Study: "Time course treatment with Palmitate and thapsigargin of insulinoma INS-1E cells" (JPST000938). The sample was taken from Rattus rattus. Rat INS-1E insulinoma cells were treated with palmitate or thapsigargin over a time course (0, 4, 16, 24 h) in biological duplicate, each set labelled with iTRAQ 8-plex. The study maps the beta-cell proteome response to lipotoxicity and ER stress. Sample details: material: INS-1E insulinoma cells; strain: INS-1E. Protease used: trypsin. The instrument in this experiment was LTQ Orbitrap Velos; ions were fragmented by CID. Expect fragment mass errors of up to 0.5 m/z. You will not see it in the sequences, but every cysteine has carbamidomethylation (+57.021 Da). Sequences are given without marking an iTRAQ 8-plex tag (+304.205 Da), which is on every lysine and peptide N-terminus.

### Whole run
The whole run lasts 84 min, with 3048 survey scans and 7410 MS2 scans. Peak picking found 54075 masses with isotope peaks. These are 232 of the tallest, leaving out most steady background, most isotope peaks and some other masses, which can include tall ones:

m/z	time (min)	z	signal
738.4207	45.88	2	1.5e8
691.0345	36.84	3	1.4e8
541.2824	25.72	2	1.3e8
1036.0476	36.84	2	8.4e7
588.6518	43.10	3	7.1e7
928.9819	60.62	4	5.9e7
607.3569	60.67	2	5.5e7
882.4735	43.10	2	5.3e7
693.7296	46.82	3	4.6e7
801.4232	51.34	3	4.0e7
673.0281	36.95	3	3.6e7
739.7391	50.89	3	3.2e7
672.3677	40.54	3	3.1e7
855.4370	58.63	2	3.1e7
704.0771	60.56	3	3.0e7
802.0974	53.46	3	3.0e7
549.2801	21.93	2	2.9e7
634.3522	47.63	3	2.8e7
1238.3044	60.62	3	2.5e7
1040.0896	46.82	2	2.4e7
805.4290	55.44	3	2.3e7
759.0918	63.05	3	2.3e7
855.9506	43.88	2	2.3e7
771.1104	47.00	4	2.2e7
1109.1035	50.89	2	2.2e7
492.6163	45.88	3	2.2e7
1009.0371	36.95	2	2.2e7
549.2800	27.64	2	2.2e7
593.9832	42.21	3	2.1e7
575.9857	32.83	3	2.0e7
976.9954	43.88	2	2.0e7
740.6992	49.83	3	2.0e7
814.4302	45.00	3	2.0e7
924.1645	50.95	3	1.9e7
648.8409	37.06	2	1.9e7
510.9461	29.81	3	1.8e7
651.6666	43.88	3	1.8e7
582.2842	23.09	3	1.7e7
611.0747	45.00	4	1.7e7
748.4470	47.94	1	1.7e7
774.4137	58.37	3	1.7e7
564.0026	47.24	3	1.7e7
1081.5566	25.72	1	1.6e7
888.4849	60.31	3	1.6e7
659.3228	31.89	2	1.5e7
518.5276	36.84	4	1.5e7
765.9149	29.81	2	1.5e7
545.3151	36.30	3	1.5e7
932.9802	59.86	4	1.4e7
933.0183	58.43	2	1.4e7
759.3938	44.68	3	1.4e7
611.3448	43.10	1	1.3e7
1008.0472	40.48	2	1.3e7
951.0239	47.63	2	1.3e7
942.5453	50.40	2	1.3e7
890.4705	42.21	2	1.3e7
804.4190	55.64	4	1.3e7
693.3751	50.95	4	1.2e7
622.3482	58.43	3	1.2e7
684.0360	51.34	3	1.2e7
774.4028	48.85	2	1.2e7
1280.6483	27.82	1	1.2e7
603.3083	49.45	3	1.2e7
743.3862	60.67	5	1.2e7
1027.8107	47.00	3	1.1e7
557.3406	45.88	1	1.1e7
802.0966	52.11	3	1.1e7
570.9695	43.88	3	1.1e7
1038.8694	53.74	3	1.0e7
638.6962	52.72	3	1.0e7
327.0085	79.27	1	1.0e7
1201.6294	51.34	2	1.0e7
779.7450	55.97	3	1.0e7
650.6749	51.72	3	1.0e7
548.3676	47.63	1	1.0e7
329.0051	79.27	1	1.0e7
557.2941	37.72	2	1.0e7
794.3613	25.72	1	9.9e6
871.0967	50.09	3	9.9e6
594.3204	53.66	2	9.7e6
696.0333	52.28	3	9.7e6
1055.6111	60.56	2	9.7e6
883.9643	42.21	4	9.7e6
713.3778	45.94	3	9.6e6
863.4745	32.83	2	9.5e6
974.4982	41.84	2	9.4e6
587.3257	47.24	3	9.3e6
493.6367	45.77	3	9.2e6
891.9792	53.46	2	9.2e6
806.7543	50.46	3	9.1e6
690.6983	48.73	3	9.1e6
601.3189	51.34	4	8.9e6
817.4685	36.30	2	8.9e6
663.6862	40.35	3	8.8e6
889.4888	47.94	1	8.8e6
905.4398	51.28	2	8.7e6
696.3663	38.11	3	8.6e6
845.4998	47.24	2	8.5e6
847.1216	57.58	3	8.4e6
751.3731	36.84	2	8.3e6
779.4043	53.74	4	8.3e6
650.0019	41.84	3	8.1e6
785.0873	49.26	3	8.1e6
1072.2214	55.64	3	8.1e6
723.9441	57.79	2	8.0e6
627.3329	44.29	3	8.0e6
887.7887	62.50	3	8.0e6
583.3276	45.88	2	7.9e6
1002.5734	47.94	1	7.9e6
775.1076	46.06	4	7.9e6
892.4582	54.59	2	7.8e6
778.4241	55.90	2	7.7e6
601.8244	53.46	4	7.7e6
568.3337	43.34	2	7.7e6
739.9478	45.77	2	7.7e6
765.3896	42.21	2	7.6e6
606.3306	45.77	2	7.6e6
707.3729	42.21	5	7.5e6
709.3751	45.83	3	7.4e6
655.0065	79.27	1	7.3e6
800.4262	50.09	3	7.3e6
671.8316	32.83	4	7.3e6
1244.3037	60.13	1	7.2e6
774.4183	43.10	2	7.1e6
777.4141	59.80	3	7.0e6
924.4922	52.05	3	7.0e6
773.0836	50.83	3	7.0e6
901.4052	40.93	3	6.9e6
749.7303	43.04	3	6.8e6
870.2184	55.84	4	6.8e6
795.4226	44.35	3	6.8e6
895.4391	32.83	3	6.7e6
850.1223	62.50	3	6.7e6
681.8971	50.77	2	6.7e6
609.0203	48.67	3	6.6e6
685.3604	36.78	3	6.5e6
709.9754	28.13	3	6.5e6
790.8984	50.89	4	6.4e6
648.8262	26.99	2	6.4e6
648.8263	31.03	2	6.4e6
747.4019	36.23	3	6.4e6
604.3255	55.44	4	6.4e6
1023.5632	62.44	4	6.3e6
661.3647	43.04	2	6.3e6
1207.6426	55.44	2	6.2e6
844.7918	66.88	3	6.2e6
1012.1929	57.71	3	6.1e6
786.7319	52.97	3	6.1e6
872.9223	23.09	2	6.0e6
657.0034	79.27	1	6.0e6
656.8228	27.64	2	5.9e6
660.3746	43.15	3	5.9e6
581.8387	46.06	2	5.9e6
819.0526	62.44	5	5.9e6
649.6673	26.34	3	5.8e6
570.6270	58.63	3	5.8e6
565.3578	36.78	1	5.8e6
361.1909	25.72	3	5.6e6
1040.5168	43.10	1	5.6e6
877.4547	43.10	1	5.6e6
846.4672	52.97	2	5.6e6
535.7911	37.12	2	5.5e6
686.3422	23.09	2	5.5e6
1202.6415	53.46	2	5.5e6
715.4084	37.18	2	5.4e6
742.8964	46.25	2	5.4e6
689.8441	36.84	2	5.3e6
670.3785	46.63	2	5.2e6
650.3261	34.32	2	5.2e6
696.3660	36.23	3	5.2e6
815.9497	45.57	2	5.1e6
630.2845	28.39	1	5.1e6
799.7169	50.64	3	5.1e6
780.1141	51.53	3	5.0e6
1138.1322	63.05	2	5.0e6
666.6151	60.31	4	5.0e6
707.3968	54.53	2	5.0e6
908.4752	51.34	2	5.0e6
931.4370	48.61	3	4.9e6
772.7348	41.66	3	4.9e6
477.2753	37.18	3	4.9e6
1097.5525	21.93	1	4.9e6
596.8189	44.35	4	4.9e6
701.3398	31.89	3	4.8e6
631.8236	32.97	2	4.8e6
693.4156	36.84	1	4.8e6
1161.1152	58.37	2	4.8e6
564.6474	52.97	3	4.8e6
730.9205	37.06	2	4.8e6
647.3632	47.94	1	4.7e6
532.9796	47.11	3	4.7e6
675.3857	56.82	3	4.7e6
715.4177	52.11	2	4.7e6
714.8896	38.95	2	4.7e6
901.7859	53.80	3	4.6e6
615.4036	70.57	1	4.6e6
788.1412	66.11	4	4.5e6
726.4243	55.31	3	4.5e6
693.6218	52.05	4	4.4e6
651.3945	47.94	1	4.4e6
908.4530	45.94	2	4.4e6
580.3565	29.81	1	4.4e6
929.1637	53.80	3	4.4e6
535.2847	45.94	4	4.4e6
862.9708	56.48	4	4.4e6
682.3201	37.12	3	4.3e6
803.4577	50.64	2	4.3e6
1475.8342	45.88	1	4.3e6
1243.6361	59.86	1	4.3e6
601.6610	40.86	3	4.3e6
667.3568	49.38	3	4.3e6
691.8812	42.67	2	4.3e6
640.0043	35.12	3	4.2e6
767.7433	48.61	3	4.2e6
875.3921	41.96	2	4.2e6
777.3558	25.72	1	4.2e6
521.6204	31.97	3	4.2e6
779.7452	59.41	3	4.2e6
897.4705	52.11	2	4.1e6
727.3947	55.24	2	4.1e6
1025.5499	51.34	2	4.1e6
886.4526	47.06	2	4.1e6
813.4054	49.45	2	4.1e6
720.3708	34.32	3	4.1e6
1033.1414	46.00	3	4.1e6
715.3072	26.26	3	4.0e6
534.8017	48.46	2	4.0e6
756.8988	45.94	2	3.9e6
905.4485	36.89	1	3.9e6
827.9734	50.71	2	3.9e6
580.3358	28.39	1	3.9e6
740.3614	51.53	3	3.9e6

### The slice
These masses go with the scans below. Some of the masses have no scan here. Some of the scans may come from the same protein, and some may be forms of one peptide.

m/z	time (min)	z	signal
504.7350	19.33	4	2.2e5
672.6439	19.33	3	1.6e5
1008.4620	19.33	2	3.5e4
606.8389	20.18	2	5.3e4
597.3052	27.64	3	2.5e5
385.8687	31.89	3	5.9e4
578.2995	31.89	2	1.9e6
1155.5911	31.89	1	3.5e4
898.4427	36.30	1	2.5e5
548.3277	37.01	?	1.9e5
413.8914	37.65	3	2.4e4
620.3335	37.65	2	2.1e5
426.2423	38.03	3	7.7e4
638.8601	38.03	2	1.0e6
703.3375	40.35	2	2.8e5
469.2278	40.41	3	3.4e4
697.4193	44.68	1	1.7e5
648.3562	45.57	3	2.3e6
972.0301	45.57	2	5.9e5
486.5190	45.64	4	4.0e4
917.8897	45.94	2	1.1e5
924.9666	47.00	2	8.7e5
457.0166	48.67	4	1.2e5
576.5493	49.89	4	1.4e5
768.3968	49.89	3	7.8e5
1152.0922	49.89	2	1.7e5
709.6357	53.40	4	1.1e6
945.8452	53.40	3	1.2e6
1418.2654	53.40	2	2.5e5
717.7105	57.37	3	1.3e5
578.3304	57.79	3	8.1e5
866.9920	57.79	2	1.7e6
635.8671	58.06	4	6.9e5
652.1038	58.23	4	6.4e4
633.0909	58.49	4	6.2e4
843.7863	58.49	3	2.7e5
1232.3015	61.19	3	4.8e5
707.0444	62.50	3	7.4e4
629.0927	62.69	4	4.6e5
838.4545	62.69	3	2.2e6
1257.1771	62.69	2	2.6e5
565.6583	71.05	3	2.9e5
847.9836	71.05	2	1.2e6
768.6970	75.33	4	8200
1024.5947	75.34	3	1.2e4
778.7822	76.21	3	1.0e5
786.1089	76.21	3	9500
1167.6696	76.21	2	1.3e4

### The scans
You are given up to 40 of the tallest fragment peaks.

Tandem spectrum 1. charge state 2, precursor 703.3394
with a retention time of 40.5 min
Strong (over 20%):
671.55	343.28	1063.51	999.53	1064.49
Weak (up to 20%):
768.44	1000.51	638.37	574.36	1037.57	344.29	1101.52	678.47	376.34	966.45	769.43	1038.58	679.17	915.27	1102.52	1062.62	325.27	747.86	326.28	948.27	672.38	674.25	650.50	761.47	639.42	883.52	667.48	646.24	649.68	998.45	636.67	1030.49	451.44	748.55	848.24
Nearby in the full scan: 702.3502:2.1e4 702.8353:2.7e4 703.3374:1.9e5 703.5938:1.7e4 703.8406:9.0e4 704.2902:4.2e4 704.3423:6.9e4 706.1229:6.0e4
Fragment ions: 343.28 is y3; 768.44 is y6; 883.52 is y7; 1030.49 is y8; 376.34 is b1; 638.37 is b3; 1063.51 is b6; 325.27 is y3-H2O; 639.42 is b3 iso1; 769.43 is y6 iso1; 1064.49 is b6 iso1
Assignment: AM[Oxidation]DFYDPAR (prob. 0.99)
Source protein: 3'-phosphoadenosine 5'-phosphosulfate synthase 2 (Papss2, F7FL77, Rattus norvegicus)

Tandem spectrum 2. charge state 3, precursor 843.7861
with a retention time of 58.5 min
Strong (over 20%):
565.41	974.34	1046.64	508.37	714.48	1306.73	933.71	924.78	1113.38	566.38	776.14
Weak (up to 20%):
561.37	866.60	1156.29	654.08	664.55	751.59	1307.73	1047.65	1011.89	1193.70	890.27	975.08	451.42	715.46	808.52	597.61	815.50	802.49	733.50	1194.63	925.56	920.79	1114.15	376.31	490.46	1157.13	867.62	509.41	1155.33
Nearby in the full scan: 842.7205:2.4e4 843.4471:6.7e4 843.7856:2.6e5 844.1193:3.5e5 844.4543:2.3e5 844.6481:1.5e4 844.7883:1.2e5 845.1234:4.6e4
Fragment ions: 451.42 is y1; 508.37 is y2; 565.41 is y3; 664.55 is y4; 751.59 is y5; 866.60 is y6; 376.31 is b1; 561.37 is b3; 1046.64 is b7; 1193.70 is b8; 597.61 is b8^2; 1306.73 is b9; 654.08 is b9^2; 776.14 is b11^2; 890.27 is b13^2; 933.71 is b14^2; 924.78 is b14-H2O^2; 974.34 is b15-H2O^2; 1011.89 is b16^2 or y16-H2O^2; 509.41 is y2 iso1; 566.38 is y3 iso1; 867.62 is y6 iso1; 1047.65 is b7 iso1; 1194.63 is b8 iso1; 1307.73 is b9 iso1
Assignment: ANAP[Oxidation]CVIFIDELDSVGGK (prob. 0.70)
Source protein: ATP-dependent zinc metalloprotease YME1L1 (Yme1l1, Q925S8, Rattus norvegicus), if the peptide is right

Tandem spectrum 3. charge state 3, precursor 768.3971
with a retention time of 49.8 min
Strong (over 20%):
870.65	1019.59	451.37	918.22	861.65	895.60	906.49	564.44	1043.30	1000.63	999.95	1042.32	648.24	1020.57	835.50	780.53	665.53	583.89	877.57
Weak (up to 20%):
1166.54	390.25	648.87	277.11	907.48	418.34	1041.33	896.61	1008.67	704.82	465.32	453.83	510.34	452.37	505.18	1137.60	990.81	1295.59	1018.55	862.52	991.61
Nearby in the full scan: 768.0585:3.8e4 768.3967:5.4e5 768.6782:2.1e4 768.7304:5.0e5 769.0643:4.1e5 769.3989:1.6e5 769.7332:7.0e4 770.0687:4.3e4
Fragment ions: 451.37 is y1; 564.44 is y2; 665.53 is y3; 780.53 is y4; 895.60 is y5; 1008.67 is y6; 1137.60 is y7; 465.32 is b1; 835.50 is b5; 418.34 is b5^2; 906.49 is b6; 453.83 is b6^2; 1019.59 is b7; 510.34 is b7^2; 1166.54 is b8; 583.89 is b8^2; 1295.59 is b9; 648.24 is b9^2; 704.82 is b10^2; 870.65 is b13^2; 877.57 is y5-H2O; 861.65 is b13-H2O^2; 918.22 is b14-H2O^2; 452.37 is y1 iso1; 896.61 is y5 iso1; 907.48 is b6 iso1; 1020.57 is b7 iso1
Assignment: CGNQAAIM[Oxidation]ELDDTLK (prob. 0.99)
Source protein: Serine/threonine-protein phosphatase 2A catalytic subunit beta isoform (Ppp2cb, P62716, Rattus norvegicus) (or a close relative)

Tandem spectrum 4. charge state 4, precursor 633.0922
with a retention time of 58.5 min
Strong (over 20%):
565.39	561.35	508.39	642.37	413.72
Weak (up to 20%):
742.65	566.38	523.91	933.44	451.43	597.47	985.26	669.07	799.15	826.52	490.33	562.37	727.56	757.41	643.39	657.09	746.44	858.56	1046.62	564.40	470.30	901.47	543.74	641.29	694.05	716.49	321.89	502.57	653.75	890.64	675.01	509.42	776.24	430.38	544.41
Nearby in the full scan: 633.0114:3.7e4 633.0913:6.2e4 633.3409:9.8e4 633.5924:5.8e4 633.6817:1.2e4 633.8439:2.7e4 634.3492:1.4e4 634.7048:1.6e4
Fragment ions: 451.43 is y1; 508.39 is y2; 565.39 is y3; 669.07 is y10^2; 742.65 is y11^2; 799.15 is y12^2; 985.26 is y15^2; 561.35 is b3; 1046.62 is b7; 523.91 is b7^2; 597.47 is b8^2; 544.41 is b3-NH3; 933.44 is b6 or b14^2; 509.42 is y2 iso1; 562.37 is b3 iso1; 566.38 is y3 iso1
Assignment: ANAP[Oxidation]CVIFIDELDSVGGK (prob. 0.40)
Source protein: ATP-dependent zinc metalloprotease YME1L1 (Yme1l1, Q925S8, Rattus norvegicus), if the peptide is right

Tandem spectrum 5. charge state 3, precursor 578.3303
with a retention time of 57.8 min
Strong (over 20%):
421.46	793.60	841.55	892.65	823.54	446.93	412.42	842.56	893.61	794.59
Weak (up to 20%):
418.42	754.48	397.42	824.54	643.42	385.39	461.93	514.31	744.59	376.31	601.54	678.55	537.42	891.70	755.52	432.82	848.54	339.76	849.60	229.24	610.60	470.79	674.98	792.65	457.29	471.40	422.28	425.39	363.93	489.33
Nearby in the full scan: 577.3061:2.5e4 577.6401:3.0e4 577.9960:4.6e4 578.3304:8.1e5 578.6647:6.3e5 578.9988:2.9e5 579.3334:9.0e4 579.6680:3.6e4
Fragment ions: 385.39 is y3; 514.31 is y4; 643.42 is y5; 744.59 is y6; 841.55 is y7; 421.46 is y7^2; 470.79 is y8^2; 418.42 is b1; 678.55 is b3; 793.60 is b4; 397.42 is b4^2; 892.65 is b5; 446.93 is b5^2; 610.60 is b8^2; 674.98 is b9^2; 363.93 is y6-H2O^2; 412.42 is y7-H2O^2; 461.93 is y8-H2O^2; 601.54 is b8-H2O^2; 794.59 is b4 iso1; 842.56 is y7 iso1; 893.61 is b5 iso1
Assignment: LFLDVPTEEPLR (prob. 0.99)
Source protein: GRAM domain-containing protein 2B (Gramd2b, Q5FVG8, Rattus norvegicus)

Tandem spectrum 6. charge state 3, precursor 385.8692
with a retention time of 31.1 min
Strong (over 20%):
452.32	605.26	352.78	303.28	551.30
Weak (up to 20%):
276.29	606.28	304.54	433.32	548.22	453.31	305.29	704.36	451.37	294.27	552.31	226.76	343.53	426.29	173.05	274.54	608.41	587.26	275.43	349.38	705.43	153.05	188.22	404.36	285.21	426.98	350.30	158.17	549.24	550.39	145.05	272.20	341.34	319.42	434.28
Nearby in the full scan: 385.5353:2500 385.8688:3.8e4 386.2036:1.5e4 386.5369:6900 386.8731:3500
Fragment ions: 433.32 is y3; 548.22 is y4; 274.54 is y4^2; 605.26 is y5; 303.28 is y5^2; 704.36 is y6; 352.78 is y6^2; 452.32 is b1; 551.30 is b2; 276.29 is b2^2; 608.41 is b3; 587.26 is y5-H2O; 294.27 is y5-H2O^2; 434.28 is y3 iso1; 453.31 is b1 iso1; 549.24 is y4 iso1; 552.31 is b2 iso1; 606.28 is y5 iso1
Assignment: FVGDEER (prob. 0.99)
Source protein: RCG25289 (Epm2aip1, A6I3J2, Rattus norvegicus)

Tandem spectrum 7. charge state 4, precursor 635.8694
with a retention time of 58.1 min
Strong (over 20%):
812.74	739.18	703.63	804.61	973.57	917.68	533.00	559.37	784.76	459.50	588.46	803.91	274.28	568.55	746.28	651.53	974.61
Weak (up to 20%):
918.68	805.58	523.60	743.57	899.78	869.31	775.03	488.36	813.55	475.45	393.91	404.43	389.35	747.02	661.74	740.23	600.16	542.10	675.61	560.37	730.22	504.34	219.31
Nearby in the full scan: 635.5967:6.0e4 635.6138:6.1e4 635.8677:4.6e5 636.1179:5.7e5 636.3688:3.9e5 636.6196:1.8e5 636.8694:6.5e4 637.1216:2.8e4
Fragment ions: 274.28 is y2; 389.35 is y3; 488.36 is y4; 559.37 is y5; 743.57 is y7; 973.57 is y9; 703.63 is y10^2; 739.18 is y11^2; 812.74 is y12^2; 542.10 is y12^3; 869.31 is y13^2; 404.43 is b1; 475.45 is b2; 588.46 is b3; 675.61 is b4; 804.61 is b5; 917.68 is b6; 459.50 is b6^2; 533.00 is b7^2; 568.55 is b8^2; 784.76 is b9^2; 899.78 is b11^2; 730.22 is y11-H2O^2; 560.37 is y5 iso1; 805.58 is b5 iso1; 918.68 is b6 iso1; 974.61 is y9 iso1
Assignment: VAISELFAKN[Deamidated]DLAAVDVR (prob. 0.90)
Source protein: Nucleolin (Ncl, P13383, Rattus norvegicus)

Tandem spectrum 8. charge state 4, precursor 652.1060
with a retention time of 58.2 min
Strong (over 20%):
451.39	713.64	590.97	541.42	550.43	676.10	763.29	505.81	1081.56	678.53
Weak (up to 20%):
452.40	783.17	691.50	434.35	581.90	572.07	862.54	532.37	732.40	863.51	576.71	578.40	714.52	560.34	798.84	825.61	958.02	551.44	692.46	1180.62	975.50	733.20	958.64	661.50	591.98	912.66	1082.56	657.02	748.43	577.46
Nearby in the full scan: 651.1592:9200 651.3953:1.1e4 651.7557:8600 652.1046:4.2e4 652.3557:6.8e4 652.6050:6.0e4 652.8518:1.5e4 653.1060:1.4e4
Fragment ions: 451.39 is y1; 550.43 is y2; 678.53 is y3; 825.61 is y4; 912.66 is y5; 572.07 is y7^2; 657.02 is y9^2; 713.64 is y10^2; 763.29 is y11^2; 798.84 is y12^2; 958.02 is y15^2; 434.35 is b1; 578.40 is b3; 691.50 is b4; 748.43 is b5; 1081.56 is b8; 541.42 is b8^2; 1180.62 is b9; 590.97 is b9^2; 676.10 is b11^2; 732.40 is b12^2; 783.17 is b13^2; 661.50 is y3-NH3; 560.34 is b3-H2O; 581.90 is b9-H2O^2; 452.40 is y1 iso1; 551.44 is y2 iso1; 692.46 is b4 iso1; 1082.56 is b8 iso1
Assignment: EGSIGDM[Oxidation]AVLGITESFQVK (prob. 0.99)
Source protein: T-complex protein 1 subunit beta (Cct2, Q5XIM9, Rattus norvegicus)

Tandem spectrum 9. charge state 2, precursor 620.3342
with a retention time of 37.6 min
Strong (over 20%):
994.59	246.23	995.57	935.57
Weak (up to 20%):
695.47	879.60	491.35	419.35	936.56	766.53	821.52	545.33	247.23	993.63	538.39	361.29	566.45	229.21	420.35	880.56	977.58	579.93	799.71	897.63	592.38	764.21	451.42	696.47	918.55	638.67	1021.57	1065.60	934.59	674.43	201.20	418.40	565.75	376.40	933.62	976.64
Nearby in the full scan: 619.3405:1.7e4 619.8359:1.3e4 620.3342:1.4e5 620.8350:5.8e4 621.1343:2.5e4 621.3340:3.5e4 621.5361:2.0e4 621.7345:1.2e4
Fragment ions: 246.23 is y2; 361.29 is y3; 545.33 is y5; 674.43 is y6; 821.52 is y7; 419.35 is b1; 566.45 is b2; 695.47 is b3; 766.53 is b4; 879.60 is b5; 994.59 is b6; 1065.60 is b7; 229.21 is y2-NH3; 976.64 is b6-H2O; 977.58 is b6-NH3; 538.39 is a2; 696.47 is b3 iso1; 880.56 is b5 iso1; 995.57 is b6 iso1
Assignment: NFEALN[Deamidated]AR (prob. 0.99)
Source protein: Chromodomain-helicase-DNA-binding protein 4 (Chd4, E9PU01, Rattus norvegicus)

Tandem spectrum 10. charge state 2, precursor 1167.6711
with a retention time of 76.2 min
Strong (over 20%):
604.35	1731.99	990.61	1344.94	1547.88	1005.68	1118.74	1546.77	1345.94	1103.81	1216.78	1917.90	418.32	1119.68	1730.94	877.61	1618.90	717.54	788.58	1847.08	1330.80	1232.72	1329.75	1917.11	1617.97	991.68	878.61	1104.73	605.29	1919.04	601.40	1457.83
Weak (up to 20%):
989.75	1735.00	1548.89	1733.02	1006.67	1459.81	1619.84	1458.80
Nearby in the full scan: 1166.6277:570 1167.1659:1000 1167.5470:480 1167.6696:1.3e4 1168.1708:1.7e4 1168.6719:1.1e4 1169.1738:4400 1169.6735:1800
Fragment ions: 601.40 is y6; 877.61 is y8; 1005.68 is y9; 1118.74 is y10; 1344.94 is y12; 1459.81 is y13; 1546.77 is y14; 1617.97 is y15; 1730.94 is y16; 1917.11 is y18; 418.32 is b1; 604.35 is b3; 717.54 is b4; 788.58 is b5; 990.61 is b7; 1103.81 is b8; 1216.78 is b9; 1329.75 is b10; 1457.83 is b11; 1847.08 is b14; 605.29 is b3 iso1; 878.61 is y8 iso1; 991.68 is b7 iso1; 1006.67 is y9 iso1; 1104.73 is b8 iso1; 1119.68 is y10 iso1; 1330.80 is b10 iso1; 1345.94 is y12 iso1; 1458.80 is b11 iso1
Assignment: LADLASDLLLQYLLQGGAR (prob. 0.99)
Source protein: Neurosecretory protein VGF (Vgf, P20156, Rattus norvegicus)

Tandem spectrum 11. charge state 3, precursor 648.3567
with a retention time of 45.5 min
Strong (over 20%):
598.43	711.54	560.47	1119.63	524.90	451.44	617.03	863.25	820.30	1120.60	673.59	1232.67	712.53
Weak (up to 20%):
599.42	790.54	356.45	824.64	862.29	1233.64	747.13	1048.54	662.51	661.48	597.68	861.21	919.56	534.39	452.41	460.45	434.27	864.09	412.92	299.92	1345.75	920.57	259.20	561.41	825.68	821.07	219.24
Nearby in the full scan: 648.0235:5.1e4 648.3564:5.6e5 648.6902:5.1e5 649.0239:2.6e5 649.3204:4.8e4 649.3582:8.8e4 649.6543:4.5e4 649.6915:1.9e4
Fragment ions: 451.44 is y1; 598.43 is y2; 299.92 is y2^2; 711.54 is y3; 356.45 is y3^2; 824.64 is y4; 412.92 is y4^2; 434.27 is b1; 661.48 is b3; 790.54 is b4; 919.56 is b5; 460.45 is b5^2; 1048.54 is b6; 524.90 is b6^2; 1119.63 is b7; 560.47 is b7^2; 1232.67 is b8; 617.03 is b8^2; 1345.75 is b9; 673.59 is b9^2; 747.13 is b10^2; 452.41 is y1 iso1; 599.42 is y2 iso1; 712.53 is y3 iso1; 825.68 is y4 iso1; 920.57 is b5 iso1; 1120.60 is b7 iso1; 1233.64 is b8 iso1
Assignment: ENLEEEAIIM[Oxidation]K (prob. 0.99)
Source protein: NADH dehydrogenase [ubiquinone] 1 alpha subcomplex subunit 13 (Yjefn3, A0ABK0LD16, Rattus norvegicus)

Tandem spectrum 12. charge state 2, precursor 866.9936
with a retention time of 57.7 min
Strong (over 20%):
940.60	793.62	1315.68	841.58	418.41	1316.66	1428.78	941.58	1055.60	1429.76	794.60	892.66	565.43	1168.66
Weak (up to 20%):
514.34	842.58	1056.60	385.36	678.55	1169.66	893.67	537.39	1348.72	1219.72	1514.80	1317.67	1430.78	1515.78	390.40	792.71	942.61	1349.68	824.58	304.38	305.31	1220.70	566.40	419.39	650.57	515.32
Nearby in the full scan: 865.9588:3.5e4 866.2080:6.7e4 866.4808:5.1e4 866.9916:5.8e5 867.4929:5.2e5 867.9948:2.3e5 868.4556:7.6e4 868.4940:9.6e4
The same neutral mass as scan 5, in a different charge state and at about the same time. Shared peaks include scan 5's b1, b3, b4, b5, y3, y4 and y7.
Fragment ions: 385.36 is y3; 514.34 is y4; 841.58 is y7; 940.60 is y8; 1055.60 is y9; 1168.66 is y10; 1315.68 is y11; 418.41 is b1; 565.43 is b2; 678.55 is b3; 793.62 is b4; 892.66 is b5; 1219.72 is b8; 1348.72 is b9; 824.58 is y7-NH3; 390.40 is a1; 537.39 is a2; 650.57 is a3; 419.39 is b1 iso1; 515.32 is y4 iso1; 566.40 is b2 iso1; 794.60 is b4 iso1; 842.58 is y7 iso1; 893.67 is b5 iso1; 941.58 is y8 iso1; 1056.60 is y9 iso1; 1169.66 is y10 iso1; 1220.70 is b8 iso1; 1316.66 is y11 iso1; 1349.68 is b9 iso1
Assignment: LFLDVPTEEPLR (prob. 0.99)
Source protein: GRAM domain-containing protein 2B (Gramd2b, Q5FVG8, Rattus norvegicus)

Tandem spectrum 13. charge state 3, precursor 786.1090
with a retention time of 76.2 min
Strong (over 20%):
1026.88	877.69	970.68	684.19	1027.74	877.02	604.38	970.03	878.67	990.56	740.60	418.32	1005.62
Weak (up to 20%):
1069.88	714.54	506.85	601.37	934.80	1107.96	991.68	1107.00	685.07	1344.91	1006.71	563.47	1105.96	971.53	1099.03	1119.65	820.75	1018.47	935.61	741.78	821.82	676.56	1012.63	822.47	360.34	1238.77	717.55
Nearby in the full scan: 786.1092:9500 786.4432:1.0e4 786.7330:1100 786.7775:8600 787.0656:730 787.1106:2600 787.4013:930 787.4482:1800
Relative to scan 10, this peptide measures about 21.98 Da heavier. Shared peaks include scan 10's b1, b3, b4, y6, y9 and y12. Shifted by that mass: scan 10's b7 to 1012.63, b9 to 1238.77.
Fragment ions: 360.34 is y4; 601.37 is y6; 714.54 is y7; 1005.62 is y9; 1344.91 is y12; 820.75 is y15^2; 877.02 is y16^2; 934.80 is y17^2; 970.03 is y18^2; 418.32 is b1; 604.38 is b3; 717.55 is b4; 1012.63 is b7; 506.85 is b7^2; 563.47 is b8^2; 1238.77 is b9; 676.56 is b10^2; 740.60 is b11^2; 1018.47 is b16-H2O^2; 1006.71 is y9 iso1
Assignment: LADLASDLLLQYLLQGGAR with a sodium ion in place of a proton (+21.982 Da) (unlocalised) (prob. 0.90)
Source protein: Neurosecretory protein VGF (Vgf, P20156, Rattus norvegicus)

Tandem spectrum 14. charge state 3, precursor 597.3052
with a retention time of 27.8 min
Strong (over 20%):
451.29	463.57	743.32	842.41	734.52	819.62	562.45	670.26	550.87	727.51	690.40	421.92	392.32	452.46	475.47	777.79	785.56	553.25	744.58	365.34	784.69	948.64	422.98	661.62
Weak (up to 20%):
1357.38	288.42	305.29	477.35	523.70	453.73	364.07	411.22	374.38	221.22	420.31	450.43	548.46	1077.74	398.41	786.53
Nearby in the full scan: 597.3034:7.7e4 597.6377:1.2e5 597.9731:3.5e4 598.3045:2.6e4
Fragment ions: 451.29 is y1; 727.51 is y3; 842.41 is y4; 421.92 is y4^2; 550.87 is y6^2; 392.32 is b1; 463.57 is b2; 690.40 is b4; 819.62 is b5; 948.64 is b6; 670.26 is b9^2; 562.45 is y2-H2O; 477.35 is y5-H2O^2; 661.62 is b9-H2O^2; 548.46 is a3; 452.46 is y1 iso1
Assignment: SALNEEDM[Oxidation]EK (prob. 0.99)
Source protein: HEAT repeat containing 5B (Heatr5b, A0ABK0LGW6, Rattus norvegicus)

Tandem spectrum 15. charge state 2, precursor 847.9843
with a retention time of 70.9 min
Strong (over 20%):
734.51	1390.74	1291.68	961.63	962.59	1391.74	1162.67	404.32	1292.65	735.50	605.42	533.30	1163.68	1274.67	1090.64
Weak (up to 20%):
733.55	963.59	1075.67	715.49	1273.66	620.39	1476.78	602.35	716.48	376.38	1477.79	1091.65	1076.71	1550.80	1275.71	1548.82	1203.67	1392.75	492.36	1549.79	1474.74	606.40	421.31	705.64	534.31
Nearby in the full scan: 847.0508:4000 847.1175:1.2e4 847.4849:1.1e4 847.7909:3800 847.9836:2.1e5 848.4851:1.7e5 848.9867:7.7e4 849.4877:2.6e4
Fragment ions: 421.31 is y3; 492.36 is y4; 605.42 is y5; 734.51 is y6; 962.59 is y8; 1075.67 is y9; 1162.67 is y10; 1291.68 is y11; 404.32 is b1; 533.30 is b2; 620.39 is b3; 733.55 is b4; 961.63 is b6; 1090.64 is b7; 1203.67 is b8; 1273.66 is y11-H2O; 602.35 is b3-H2O; 715.49 is b4-H2O; 376.38 is a1; 705.64 is a4; 1274.67 is b9 or y11-NH3; 534.31 is b2 iso1; 606.40 is y5 iso1; 735.50 is y6 iso1; 963.59 is y8 iso1; 1076.71 is y9 iso1; 1091.65 is b7 iso1; 1163.68 is y10 iso1; 1292.65 is y11 iso1
Assignment: VESLLDELAFVR (prob. 0.99)
Source protein: Alpha-internexin (Ina, P23565, Rattus norvegicus)

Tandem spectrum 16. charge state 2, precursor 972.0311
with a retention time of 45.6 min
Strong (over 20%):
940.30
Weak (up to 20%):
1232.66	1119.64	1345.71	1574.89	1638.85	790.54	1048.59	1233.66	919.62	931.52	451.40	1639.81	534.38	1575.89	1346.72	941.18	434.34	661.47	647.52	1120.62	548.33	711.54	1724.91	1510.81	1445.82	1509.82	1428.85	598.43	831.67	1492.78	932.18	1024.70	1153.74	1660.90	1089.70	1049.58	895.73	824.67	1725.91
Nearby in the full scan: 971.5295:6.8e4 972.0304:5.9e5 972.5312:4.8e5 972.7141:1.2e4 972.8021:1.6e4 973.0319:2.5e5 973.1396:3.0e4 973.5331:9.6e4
The same neutral mass as scan 11, at another charge and at about the same time. Recurring here: scan 11's b6, b7, b8, b9, y1, y2, y3 and y4.
Fragment ions: 451.40 is y1; 598.43 is y2; 711.54 is y3; 824.67 is y4; 895.73 is y5; 1024.70 is y6; 1153.74 is y7; 1509.82 is y10; 548.33 is b2; 661.47 is b3; 790.54 is b4; 919.62 is b5; 1048.59 is b6; 1119.64 is b7; 1232.66 is b8; 1345.71 is b9; 1049.58 is b6 iso1; 1120.62 is b7 iso1; 1233.66 is b8 iso1; 1346.72 is b9 iso1; 1510.81 is y10 iso1
Assignment: ENLEEEAIIM[Oxidation]K (prob. 0.99)
Source protein: NADH dehydrogenase [ubiquinone] 1 alpha subcomplex subunit 13 (Yjefn3, A0ABK0LD16, Rattus norvegicus)

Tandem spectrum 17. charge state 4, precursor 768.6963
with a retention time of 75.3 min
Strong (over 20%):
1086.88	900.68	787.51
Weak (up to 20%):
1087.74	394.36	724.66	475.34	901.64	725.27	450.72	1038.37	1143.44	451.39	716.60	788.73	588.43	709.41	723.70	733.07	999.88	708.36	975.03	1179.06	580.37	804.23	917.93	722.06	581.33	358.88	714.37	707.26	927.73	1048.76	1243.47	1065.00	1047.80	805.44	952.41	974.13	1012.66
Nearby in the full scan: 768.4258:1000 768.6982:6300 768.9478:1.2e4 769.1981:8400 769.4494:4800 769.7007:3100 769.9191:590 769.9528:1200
Fragment ions: 451.39 is y1; 580.37 is y2; 709.41 is y3; 1012.66 is y6; 1086.88 is y17^2; 475.34 is b2; 588.43 is b3; 716.60 is b4; 787.51 is b5; 394.36 is b5^2; 900.68 is b6; 974.13 is b16^2; 901.64 is b6 iso1
Assignment: LGLQALPPGLLVVEEIISSEEEK (prob. 0.90)
Source protein: tRNA (carboxymethyluridine(34)-5-O)-methyltransferase (Alkbh8, A0ABK0LFY7, Rattus norvegicus)

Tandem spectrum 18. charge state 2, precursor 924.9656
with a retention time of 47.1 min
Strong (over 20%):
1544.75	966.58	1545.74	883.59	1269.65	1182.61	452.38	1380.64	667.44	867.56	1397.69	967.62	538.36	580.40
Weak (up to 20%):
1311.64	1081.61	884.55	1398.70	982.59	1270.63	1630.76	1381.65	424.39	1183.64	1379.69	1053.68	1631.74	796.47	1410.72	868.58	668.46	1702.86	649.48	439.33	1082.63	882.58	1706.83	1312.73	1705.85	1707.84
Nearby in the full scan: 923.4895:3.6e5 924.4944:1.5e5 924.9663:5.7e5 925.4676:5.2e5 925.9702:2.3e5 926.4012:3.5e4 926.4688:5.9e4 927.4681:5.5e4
Fragment ions: 439.33 is y3; 538.36 is y4; 796.47 is y6; 867.56 is y7; 966.58 is y8; 1081.61 is y9; 1182.61 is y10; 1269.65 is y11; 1397.69 is y12; 452.38 is b1; 580.40 is b2; 883.59 is b5; 982.59 is b6; 1053.68 is b7; 1311.64 is b9; 1410.72 is b10; 1379.69 is y12-H2O; 1380.64 is y12-NH3; 424.39 is a1; 667.44 is y5 or b3; 868.58 is y7 iso1; 884.55 is b5 iso1; 967.62 is y8 iso1; 1082.63 is y9 iso1; 1183.64 is y10 iso1; 1270.63 is y11 iso1; 1312.73 is b9 iso1; 1381.65 is y12-NH3 iso1; 1398.70 is y12 iso1
Assignment: FQSTDVAEEVYTR (prob. 0.99)
Source protein: Guanine deaminase (Gda, Q9WTT6, Rattus norvegicus)

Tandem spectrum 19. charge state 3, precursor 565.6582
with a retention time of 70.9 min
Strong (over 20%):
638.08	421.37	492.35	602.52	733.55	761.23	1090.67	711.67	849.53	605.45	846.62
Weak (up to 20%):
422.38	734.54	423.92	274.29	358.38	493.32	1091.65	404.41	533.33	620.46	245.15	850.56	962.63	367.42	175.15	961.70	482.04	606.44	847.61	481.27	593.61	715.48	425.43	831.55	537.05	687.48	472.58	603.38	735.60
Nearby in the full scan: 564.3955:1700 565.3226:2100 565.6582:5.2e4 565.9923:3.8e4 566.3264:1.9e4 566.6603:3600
The same neutral mass as scan 15, at another charge and at about the same time. Shared peaks include scan 15's b3, b4, b6, b7, y3, y4, y5 and y8.
Fragment ions: 175.15 is y1; 274.29 is y2; 421.37 is y3; 492.35 is y4; 605.45 is y5; 849.53 is y7; 425.43 is y7^2; 962.63 is y8; 482.04 is y8^2; 404.41 is b1; 533.33 is b2; 620.46 is b3; 733.55 is b4; 846.62 is b5; 423.92 is b5^2; 961.70 is b6; 1090.67 is b7; 602.52 is b8^2; 638.08 is b9^2; 711.67 is b10^2; 761.23 is b11^2; 831.55 is y7-H2O; 715.48 is b4-H2O; 537.05 is b7-H2O^2; 593.61 is b8-H2O^2; 422.38 is y3 iso1; 493.32 is y4 iso1; 606.44 is y5 iso1; 847.61 is b5 iso1; 850.56 is y7 iso1; 1091.65 is b7 iso1
Assignment: VESLLDELAFVR (prob. 0.99)
Source protein: Alpha-internexin (Ina, P23565, Rattus norvegicus)

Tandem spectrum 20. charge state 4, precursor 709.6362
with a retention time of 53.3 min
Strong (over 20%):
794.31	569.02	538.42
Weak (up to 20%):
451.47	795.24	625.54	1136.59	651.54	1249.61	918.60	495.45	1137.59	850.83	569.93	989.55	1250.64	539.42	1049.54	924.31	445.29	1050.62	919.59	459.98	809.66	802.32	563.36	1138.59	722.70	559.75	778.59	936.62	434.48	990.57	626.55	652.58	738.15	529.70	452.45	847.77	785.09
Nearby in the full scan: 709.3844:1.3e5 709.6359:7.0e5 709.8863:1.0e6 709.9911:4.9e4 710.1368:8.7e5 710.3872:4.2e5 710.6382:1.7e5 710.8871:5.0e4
Fragment ions: 451.47 is y1; 538.42 is y2; 651.54 is y3; 722.70 is y4; 809.66 is y5; 794.31 is y13^2; 924.31 is y15^2; 563.36 is b2; 918.60 is b5; 989.55 is b6; 1136.59 is b7; 1249.61 is b8; 625.54 is b8^2; 738.15 is b11^2; 569.02 is y8^2 or b7^2; 452.45 is y1 iso1; 539.42 is y2 iso1; 652.58 is y3 iso1; 919.59 is b5 iso1; 990.57 is b6 iso1; 1137.59 is b7 iso1; 1250.64 is b8 iso1
Assignment: EEEPEAM[Oxidation]LPGAQPTLISAISK (prob. 0.99)
Source protein: Fatty acid synthase (Fasn, P12785, Rattus norvegicus)

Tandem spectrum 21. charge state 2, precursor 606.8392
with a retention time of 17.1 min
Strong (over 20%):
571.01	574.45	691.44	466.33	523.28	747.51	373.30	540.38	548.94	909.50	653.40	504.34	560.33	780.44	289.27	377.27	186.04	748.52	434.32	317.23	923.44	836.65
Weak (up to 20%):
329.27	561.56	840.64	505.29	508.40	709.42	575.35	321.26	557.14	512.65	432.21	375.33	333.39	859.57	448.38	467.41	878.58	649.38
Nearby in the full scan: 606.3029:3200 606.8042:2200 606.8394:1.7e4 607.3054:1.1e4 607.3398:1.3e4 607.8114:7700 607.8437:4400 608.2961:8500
Fragment ions: -
Assignment: none found

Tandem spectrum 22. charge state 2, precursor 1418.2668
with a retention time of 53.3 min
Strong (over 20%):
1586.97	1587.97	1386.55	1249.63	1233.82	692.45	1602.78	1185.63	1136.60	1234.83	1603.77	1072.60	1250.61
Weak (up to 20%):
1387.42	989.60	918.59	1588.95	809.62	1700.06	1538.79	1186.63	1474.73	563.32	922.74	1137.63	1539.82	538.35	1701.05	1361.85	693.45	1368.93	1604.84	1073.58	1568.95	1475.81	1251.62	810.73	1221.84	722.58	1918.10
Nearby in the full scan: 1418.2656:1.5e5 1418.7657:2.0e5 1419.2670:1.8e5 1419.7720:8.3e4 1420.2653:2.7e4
The same neutral mass as scan 20, in a different charge state and at about the same time. Recurring here: that scan's b2, b5, b6, b7, b8, y2, y4 and y5.
Fragment ions: 538.35 is y2; 722.58 is y4; 809.62 is y5; 922.74 is y6; 1233.82 is y9; 1361.85 is y10; 1586.97 is y13; 1700.06 is y14; 1918.10 is y16; 1072.60 is y18^2; 563.32 is b2; 692.45 is b3; 918.59 is b5; 989.60 is b6; 1136.60 is b7; 1249.63 is b8; 1474.73 is b11; 1602.78 is b12; 1568.95 is y13-H2O; 1221.84 is a8; 693.45 is b3 iso1; 810.73 is y5 iso1; 1137.63 is b7 iso1; 1234.83 is y9 iso1; 1250.61 is b8 iso1; 1475.81 is b11 iso1; 1587.97 is y13 iso1; 1603.77 is b12 iso1; 1701.05 is y14 iso1
Assignment: EEEPEAM[Oxidation]LPGAQPTLISAISK (prob. 0.99)
Source protein: Fatty acid synthase (Fasn, P12785, Rattus norvegicus)

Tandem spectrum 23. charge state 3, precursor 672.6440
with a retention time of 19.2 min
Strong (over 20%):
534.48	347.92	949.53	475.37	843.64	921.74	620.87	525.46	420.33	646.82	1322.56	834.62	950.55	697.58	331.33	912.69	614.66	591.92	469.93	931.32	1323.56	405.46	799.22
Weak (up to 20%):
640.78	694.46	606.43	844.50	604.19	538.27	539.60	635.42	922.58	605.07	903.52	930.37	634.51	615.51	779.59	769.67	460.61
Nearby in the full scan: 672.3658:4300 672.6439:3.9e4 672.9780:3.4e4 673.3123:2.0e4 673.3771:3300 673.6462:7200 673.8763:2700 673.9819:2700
Fragment ions: 331.33 is y2; 694.46 is y5; 347.92 is y5^2; 405.46 is y6^2; 469.93 is y7^2; 534.48 is y8^2; 591.92 is y9^2; 799.22 is y12^2; 420.33 is b1; 949.53 is b5; 475.37 is b5^2; 604.19 is b7^2; 1322.56 is b8; 697.58 is b9^2; 843.64 is b11^2; 921.74 is b12^2; 614.66 is b12^3; 606.43 is y4-NH3; 525.46 is y8-H2O^2; 912.69 is b12-H2O^2; 834.62 is b4 or b11-H2O^2; 950.55 is b5 iso1; 1323.56 is b8 iso1
Assignment: DREEDEEDAYERR (prob. 0.99)
Source protein: RNA-binding protein 25 (Rbm25, A0A8I6GMR5, Rattus norvegicus)

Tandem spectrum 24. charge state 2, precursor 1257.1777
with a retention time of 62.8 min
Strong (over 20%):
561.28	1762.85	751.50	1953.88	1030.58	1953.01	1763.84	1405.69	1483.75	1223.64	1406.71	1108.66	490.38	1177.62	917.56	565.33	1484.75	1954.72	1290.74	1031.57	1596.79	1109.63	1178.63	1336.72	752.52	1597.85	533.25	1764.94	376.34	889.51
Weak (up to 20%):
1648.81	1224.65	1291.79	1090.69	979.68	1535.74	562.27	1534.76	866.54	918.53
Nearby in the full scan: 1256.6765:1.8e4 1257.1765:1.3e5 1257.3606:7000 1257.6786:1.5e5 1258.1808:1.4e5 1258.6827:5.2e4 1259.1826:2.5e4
Fragment ions: 565.33 is y3; 751.50 is y5; 866.54 is y6; 979.68 is y7; 1108.66 is y8; 1223.64 is y9; 1336.72 is y10; 1483.75 is y11; 1596.79 is y12; 1953.01 is y15; 376.34 is b1; 490.38 is b2; 561.28 is b3; 917.56 is b6; 1030.58 is b7; 1177.62 is b8; 1290.74 is b9; 1405.69 is b10; 1534.76 is b11; 1762.85 is b13; 1090.69 is y8-H2O; 533.25 is a3; 889.51 is a6; 562.27 is b3 iso1; 752.52 is y5 iso1; 918.53 is b6 iso1; 1031.57 is b7 iso1; 1109.63 is y8 iso1; 1178.63 is b8 iso1; 1224.65 is y9 iso1; 1291.79 is b9 iso1; 1406.71 is b10 iso1; 1484.75 is y11 iso1; 1535.74 is b11 iso1; 1597.85 is y12 iso1; 1763.84 is b13 iso1; 1953.88 is y15 iso1
Assignment: ANAPCVIFIDELDSVGGK (prob. 0.99)
Source protein: ATP-dependent zinc metalloprotease YME1L1 (Yme1l1, Q925S8, Rattus norvegicus)

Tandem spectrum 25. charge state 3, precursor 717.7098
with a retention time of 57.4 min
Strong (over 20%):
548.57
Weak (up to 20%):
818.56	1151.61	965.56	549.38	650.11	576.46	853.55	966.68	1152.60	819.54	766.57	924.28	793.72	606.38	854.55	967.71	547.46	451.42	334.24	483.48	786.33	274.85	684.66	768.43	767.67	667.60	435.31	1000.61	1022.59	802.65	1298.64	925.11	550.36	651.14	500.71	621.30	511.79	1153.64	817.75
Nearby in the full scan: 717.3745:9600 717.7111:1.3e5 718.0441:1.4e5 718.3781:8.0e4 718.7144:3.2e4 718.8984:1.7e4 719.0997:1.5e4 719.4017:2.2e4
Fragment ions: 451.42 is y1; 548.57 is y2; 274.85 is y2^2; 766.57 is y3; 853.55 is y4; 1000.61 is y5; 667.60 is y8^2; 606.38 is b3; 818.56 is b5; 965.56 is b6; 483.48 is b6^2; 1022.59 is b7; 1151.61 is b8; 576.46 is b8^2; 1298.64 is b9; 650.11 is b9^2; 802.65 is b11^2; 684.66 is b10-H2O^2; 334.24 is a1; 549.38 is y2 iso1; 767.67 is y3 iso1; 819.54 is b5 iso1; 854.55 is y4 iso1; 966.68 is b6 iso1; 1152.60 is b8 iso1
Assignment: GDEVIFGEFSW[Dioxidation]PK (prob. 0.90)
Source protein: Parafibromin (Cdc73, Q4V8C8, Rattus norvegicus)

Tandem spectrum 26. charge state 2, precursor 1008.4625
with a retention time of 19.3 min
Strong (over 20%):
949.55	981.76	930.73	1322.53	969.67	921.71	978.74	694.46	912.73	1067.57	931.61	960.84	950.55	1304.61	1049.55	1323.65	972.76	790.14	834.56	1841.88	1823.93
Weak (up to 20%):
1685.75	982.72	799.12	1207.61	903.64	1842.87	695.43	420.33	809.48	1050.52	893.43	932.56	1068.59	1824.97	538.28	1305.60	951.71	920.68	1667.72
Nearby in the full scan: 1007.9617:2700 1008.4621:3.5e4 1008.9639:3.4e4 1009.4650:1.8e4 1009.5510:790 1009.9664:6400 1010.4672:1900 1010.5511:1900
Same neutral mass as scan 23, in a different charge state and at about the same time. The peaks in common include that scan's b1, b5, b8, b12^2, y5 and y12^2.
Fragment ions: 694.46 is y5; 809.48 is y6; 1067.57 is y8; 799.12 is y12^2; 420.33 is b1; 834.56 is b4; 949.55 is b5; 1207.61 is b7; 1322.53 is b8; 1685.75 is b11; 1841.88 is b12; 921.71 is b12^2; 790.14 is y12-H2O^2; 1304.61 is b8-H2O; 1667.72 is b11-H2O; 1823.93 is b12-H2O; 695.43 is y5 iso1; 950.55 is b5 iso1; 1068.59 is y8 iso1; 1323.65 is b8 iso1; 1824.97 is b12-H2O iso1; 1842.87 is b12 iso1
Assignment: DREEDEEDAYERR (prob. 0.99)
Source protein: RNA-binding protein 25 (Rbm25, A0A8I6GMR5, Rattus norvegicus)

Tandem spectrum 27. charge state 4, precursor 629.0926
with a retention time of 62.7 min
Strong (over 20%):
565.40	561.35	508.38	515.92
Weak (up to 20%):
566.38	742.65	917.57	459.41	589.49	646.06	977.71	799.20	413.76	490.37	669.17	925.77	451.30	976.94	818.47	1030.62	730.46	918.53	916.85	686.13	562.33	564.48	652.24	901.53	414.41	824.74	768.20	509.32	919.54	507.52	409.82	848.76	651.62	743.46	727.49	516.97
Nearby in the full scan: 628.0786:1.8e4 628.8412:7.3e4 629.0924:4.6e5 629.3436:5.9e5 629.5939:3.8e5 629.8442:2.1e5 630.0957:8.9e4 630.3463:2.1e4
The same neutral mass as scan 24, in a different charge state and at about the same time. Shared peaks include that scan's b3, b6, b7 and y3.
Fragment ions: 451.30 is y1; 508.38 is y2; 565.40 is y3; 669.17 is y10^2; 742.65 is y11^2; 799.20 is y12^2; 848.76 is y13^2; 976.94 is y15^2; 561.35 is b3; 818.47 is b5; 917.57 is b6; 459.41 is b6^2; 1030.62 is b7; 515.92 is b7^2; 589.49 is b8^2; 646.06 is b9^2; 925.77 is b14^2; 490.37 is b2 or y2-H2O; 509.32 is y2 iso1; 562.33 is b3 iso1; 566.38 is y3 iso1; 918.53 is b6 iso1
Assignment: ANAPCVIFIDELDSVGGK (prob. 0.99)
Source protein: ATP-dependent zinc metalloprotease YME1L1 (Yme1l1, Q925S8, Rattus norvegicus)

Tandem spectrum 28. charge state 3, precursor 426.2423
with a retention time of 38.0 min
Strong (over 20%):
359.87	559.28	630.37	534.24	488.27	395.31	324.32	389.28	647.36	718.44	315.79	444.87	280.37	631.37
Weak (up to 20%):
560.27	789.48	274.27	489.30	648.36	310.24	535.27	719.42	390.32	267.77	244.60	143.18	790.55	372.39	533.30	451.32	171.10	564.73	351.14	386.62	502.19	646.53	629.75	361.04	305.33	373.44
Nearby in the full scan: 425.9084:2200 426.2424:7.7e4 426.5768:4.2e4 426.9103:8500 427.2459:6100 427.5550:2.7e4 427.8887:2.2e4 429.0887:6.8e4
Against scan 7, this peptide measures about 1263.74 Da lighter. Shared peaks include scan 7's y2, y3, y4 and y5.
Fragment ions: 274.27 is y2; 389.28 is y3; 488.27 is y4; 244.60 is y4^2; 559.28 is y5; 280.37 is y5^2; 630.37 is y6; 315.79 is y6^2; 372.39 is y7^2; 534.24 is b2; 647.36 is b3; 324.32 is b3^2; 718.44 is b4; 359.87 is b4^2; 789.48 is b5; 395.31 is b5^2; 444.87 is b6^2; 502.19 is b7^2; 390.32 is y3 iso1; 489.30 is y4 iso1; 535.27 is b2 iso1; 560.27 is y5 iso1; 631.37 is y6 iso1; 648.36 is b3 iso1; 719.42 is b4 iso1; 790.55 is b5 iso1
Assignment: NDLAAVDVR (prob. 0.99)
Source protein: Nucleolin (Ncl, P13383, Rattus norvegicus)

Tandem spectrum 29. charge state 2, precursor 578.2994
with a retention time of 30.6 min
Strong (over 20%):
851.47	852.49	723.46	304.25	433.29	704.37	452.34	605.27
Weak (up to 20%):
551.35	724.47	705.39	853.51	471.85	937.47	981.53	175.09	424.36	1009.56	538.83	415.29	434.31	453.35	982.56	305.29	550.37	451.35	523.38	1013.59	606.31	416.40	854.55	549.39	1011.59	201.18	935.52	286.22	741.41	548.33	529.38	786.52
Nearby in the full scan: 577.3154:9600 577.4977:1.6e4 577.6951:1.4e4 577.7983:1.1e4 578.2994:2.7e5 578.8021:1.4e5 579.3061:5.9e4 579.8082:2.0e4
The same neutral mass as scan 6, in a different charge state and at about the same time. Shared peaks include that scan's b1, b2, y3, y4, y5 and y6.
Fragment ions: 175.09 is y1; 304.25 is y2; 433.29 is y3; 548.33 is y4; 605.27 is y5; 704.37 is y6; 452.34 is b1; 551.35 is b2; 723.46 is b4; 981.53 is b6; 286.22 is y2-H2O; 415.29 is y3-H2O; 424.36 is a1; 523.38 is a2; 434.31 is y3 iso1; 453.35 is b1 iso1; 606.31 is y5 iso1; 724.47 is b4 iso1; 982.56 is b6 iso1
Assignment: FVGDEER (prob. 0.99)
Source protein: RCG25289 (Epm2aip1, A6I3J2, Rattus norvegicus)

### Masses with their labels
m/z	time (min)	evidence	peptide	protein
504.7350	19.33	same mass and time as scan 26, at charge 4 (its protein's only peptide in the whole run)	DREEDEEDAYERR	Rbm25 (rests on one peptide)
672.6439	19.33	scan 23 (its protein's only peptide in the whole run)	DREEDEEDAYERR	Rbm25 (rests on one peptide)
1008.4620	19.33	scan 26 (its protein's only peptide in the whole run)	DREEDEEDAYERR	Rbm25 (rests on one peptide)
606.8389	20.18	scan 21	unassigned	-
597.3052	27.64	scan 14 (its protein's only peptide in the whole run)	SALNEEDM[Oxidation]EK	Heatr5b (rests on one peptide)
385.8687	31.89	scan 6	FVGDEER	Epm2aip1
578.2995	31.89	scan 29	FVGDEER	Epm2aip1
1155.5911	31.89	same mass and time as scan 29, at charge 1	FVGDEER	Epm2aip1
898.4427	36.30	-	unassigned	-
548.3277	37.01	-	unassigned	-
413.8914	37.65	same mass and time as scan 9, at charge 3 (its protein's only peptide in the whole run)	NFEALN[Deamidated]AR	Chd4 (rests on one peptide)
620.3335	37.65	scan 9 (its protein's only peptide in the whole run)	NFEALN[Deamidated]AR	Chd4 (rests on one peptide)
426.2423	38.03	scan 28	NDLAAVDVR	Ncl
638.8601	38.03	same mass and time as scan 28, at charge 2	NDLAAVDVR	Ncl
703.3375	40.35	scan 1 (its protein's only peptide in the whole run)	AM[Oxidation]DFYDPAR	Papss2 (rests on one peptide)
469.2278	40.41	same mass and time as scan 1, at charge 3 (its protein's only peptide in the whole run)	AM[Oxidation]DFYDPAR	Papss2 (rests on one peptide)
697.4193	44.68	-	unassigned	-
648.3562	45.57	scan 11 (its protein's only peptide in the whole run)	ENLEEEAIIM[Oxidation]K	Yjefn3 (rests on one peptide)
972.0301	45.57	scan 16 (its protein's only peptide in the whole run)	ENLEEEAIIM[Oxidation]K	Yjefn3 (rests on one peptide)
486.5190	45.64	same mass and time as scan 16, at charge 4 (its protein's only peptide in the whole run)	ENLEEEAIIM[Oxidation]K	Yjefn3 (rests on one peptide)
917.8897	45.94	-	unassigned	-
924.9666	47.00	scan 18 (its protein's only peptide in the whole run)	FQSTDVAEEVYTR	Gda (rests on one peptide)
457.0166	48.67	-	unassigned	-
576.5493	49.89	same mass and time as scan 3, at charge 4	CGNQAAIM[Oxidation]ELDDTLK	Ppp2cb (or a close relative)
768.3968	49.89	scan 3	CGNQAAIM[Oxidation]ELDDTLK	Ppp2cb (or a close relative)
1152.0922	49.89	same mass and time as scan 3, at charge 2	CGNQAAIM[Oxidation]ELDDTLK	Ppp2cb (or a close relative)
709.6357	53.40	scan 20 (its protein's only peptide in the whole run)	EEEPEAM[Oxidation]LPGAQPTLISAISK	Fasn (rests on one peptide)
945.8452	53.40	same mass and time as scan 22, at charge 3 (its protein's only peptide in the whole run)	EEEPEAM[Oxidation]LPGAQPTLISAISK	Fasn (rests on one peptide)
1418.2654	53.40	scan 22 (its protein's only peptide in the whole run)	EEEPEAM[Oxidation]LPGAQPTLISAISK	Fasn (rests on one peptide)
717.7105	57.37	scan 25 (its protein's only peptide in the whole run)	GDEVIFGEFSW[Dioxidation]PK	Cdc73 (rests on one peptide)
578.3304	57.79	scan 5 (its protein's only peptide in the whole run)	LFLDVPTEEPLR	Gramd2b (rests on one peptide)
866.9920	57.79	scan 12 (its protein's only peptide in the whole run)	LFLDVPTEEPLR	Gramd2b (rests on one peptide)
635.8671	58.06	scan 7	VAISELFAKN[Deamidated]DLAAVDVR	Ncl
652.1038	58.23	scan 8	EGSIGDM[Oxidation]AVLGITESFQVK	Cct2
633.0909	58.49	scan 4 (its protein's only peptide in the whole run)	ANAP[Oxidation]CVIFIDELDSVGGK (only a guess)	Yme1l1, if the peptide is right (rests on one peptide)
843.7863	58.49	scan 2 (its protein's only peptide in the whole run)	ANAP[Oxidation]CVIFIDELDSVGGK (uncertain)	Yme1l1, if the peptide is right (rests on one peptide)
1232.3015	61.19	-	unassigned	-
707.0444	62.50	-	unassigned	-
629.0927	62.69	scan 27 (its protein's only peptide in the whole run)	ANAPCVIFIDELDSVGGK	Yme1l1 (rests on one peptide)
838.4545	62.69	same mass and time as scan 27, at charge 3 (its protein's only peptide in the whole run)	ANAPCVIFIDELDSVGGK	Yme1l1 (rests on one peptide)
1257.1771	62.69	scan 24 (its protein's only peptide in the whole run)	ANAPCVIFIDELDSVGGK	Yme1l1 (rests on one peptide)
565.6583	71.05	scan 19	VESLLDELAFVR	Ina
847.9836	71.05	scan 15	VESLLDELAFVR	Ina
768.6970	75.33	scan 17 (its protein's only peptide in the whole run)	LGLQALPPGLLVVEEIISSEEEK	Alkbh8 (rests on one peptide)
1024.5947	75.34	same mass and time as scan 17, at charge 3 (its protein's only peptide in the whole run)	LGLQALPPGLLVVEEIISSEEEK	Alkbh8 (rests on one peptide)
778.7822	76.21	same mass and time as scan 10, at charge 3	LADLASDLLLQYLLQGGAR	Vgf
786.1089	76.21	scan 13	LADLASDLLLQYLLQGGAR with a sodium ion in place of a proton (+21.982 Da); the site is not settled	Vgf
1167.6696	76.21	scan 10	LADLASDLLLQYLLQGGAR	Vgf

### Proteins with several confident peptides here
- Scans 7 and 28: 2 peptides of Nucleolin (Ncl, P13383, Rattus norvegicus). These scans cover residues 329-346 of its 713 residues.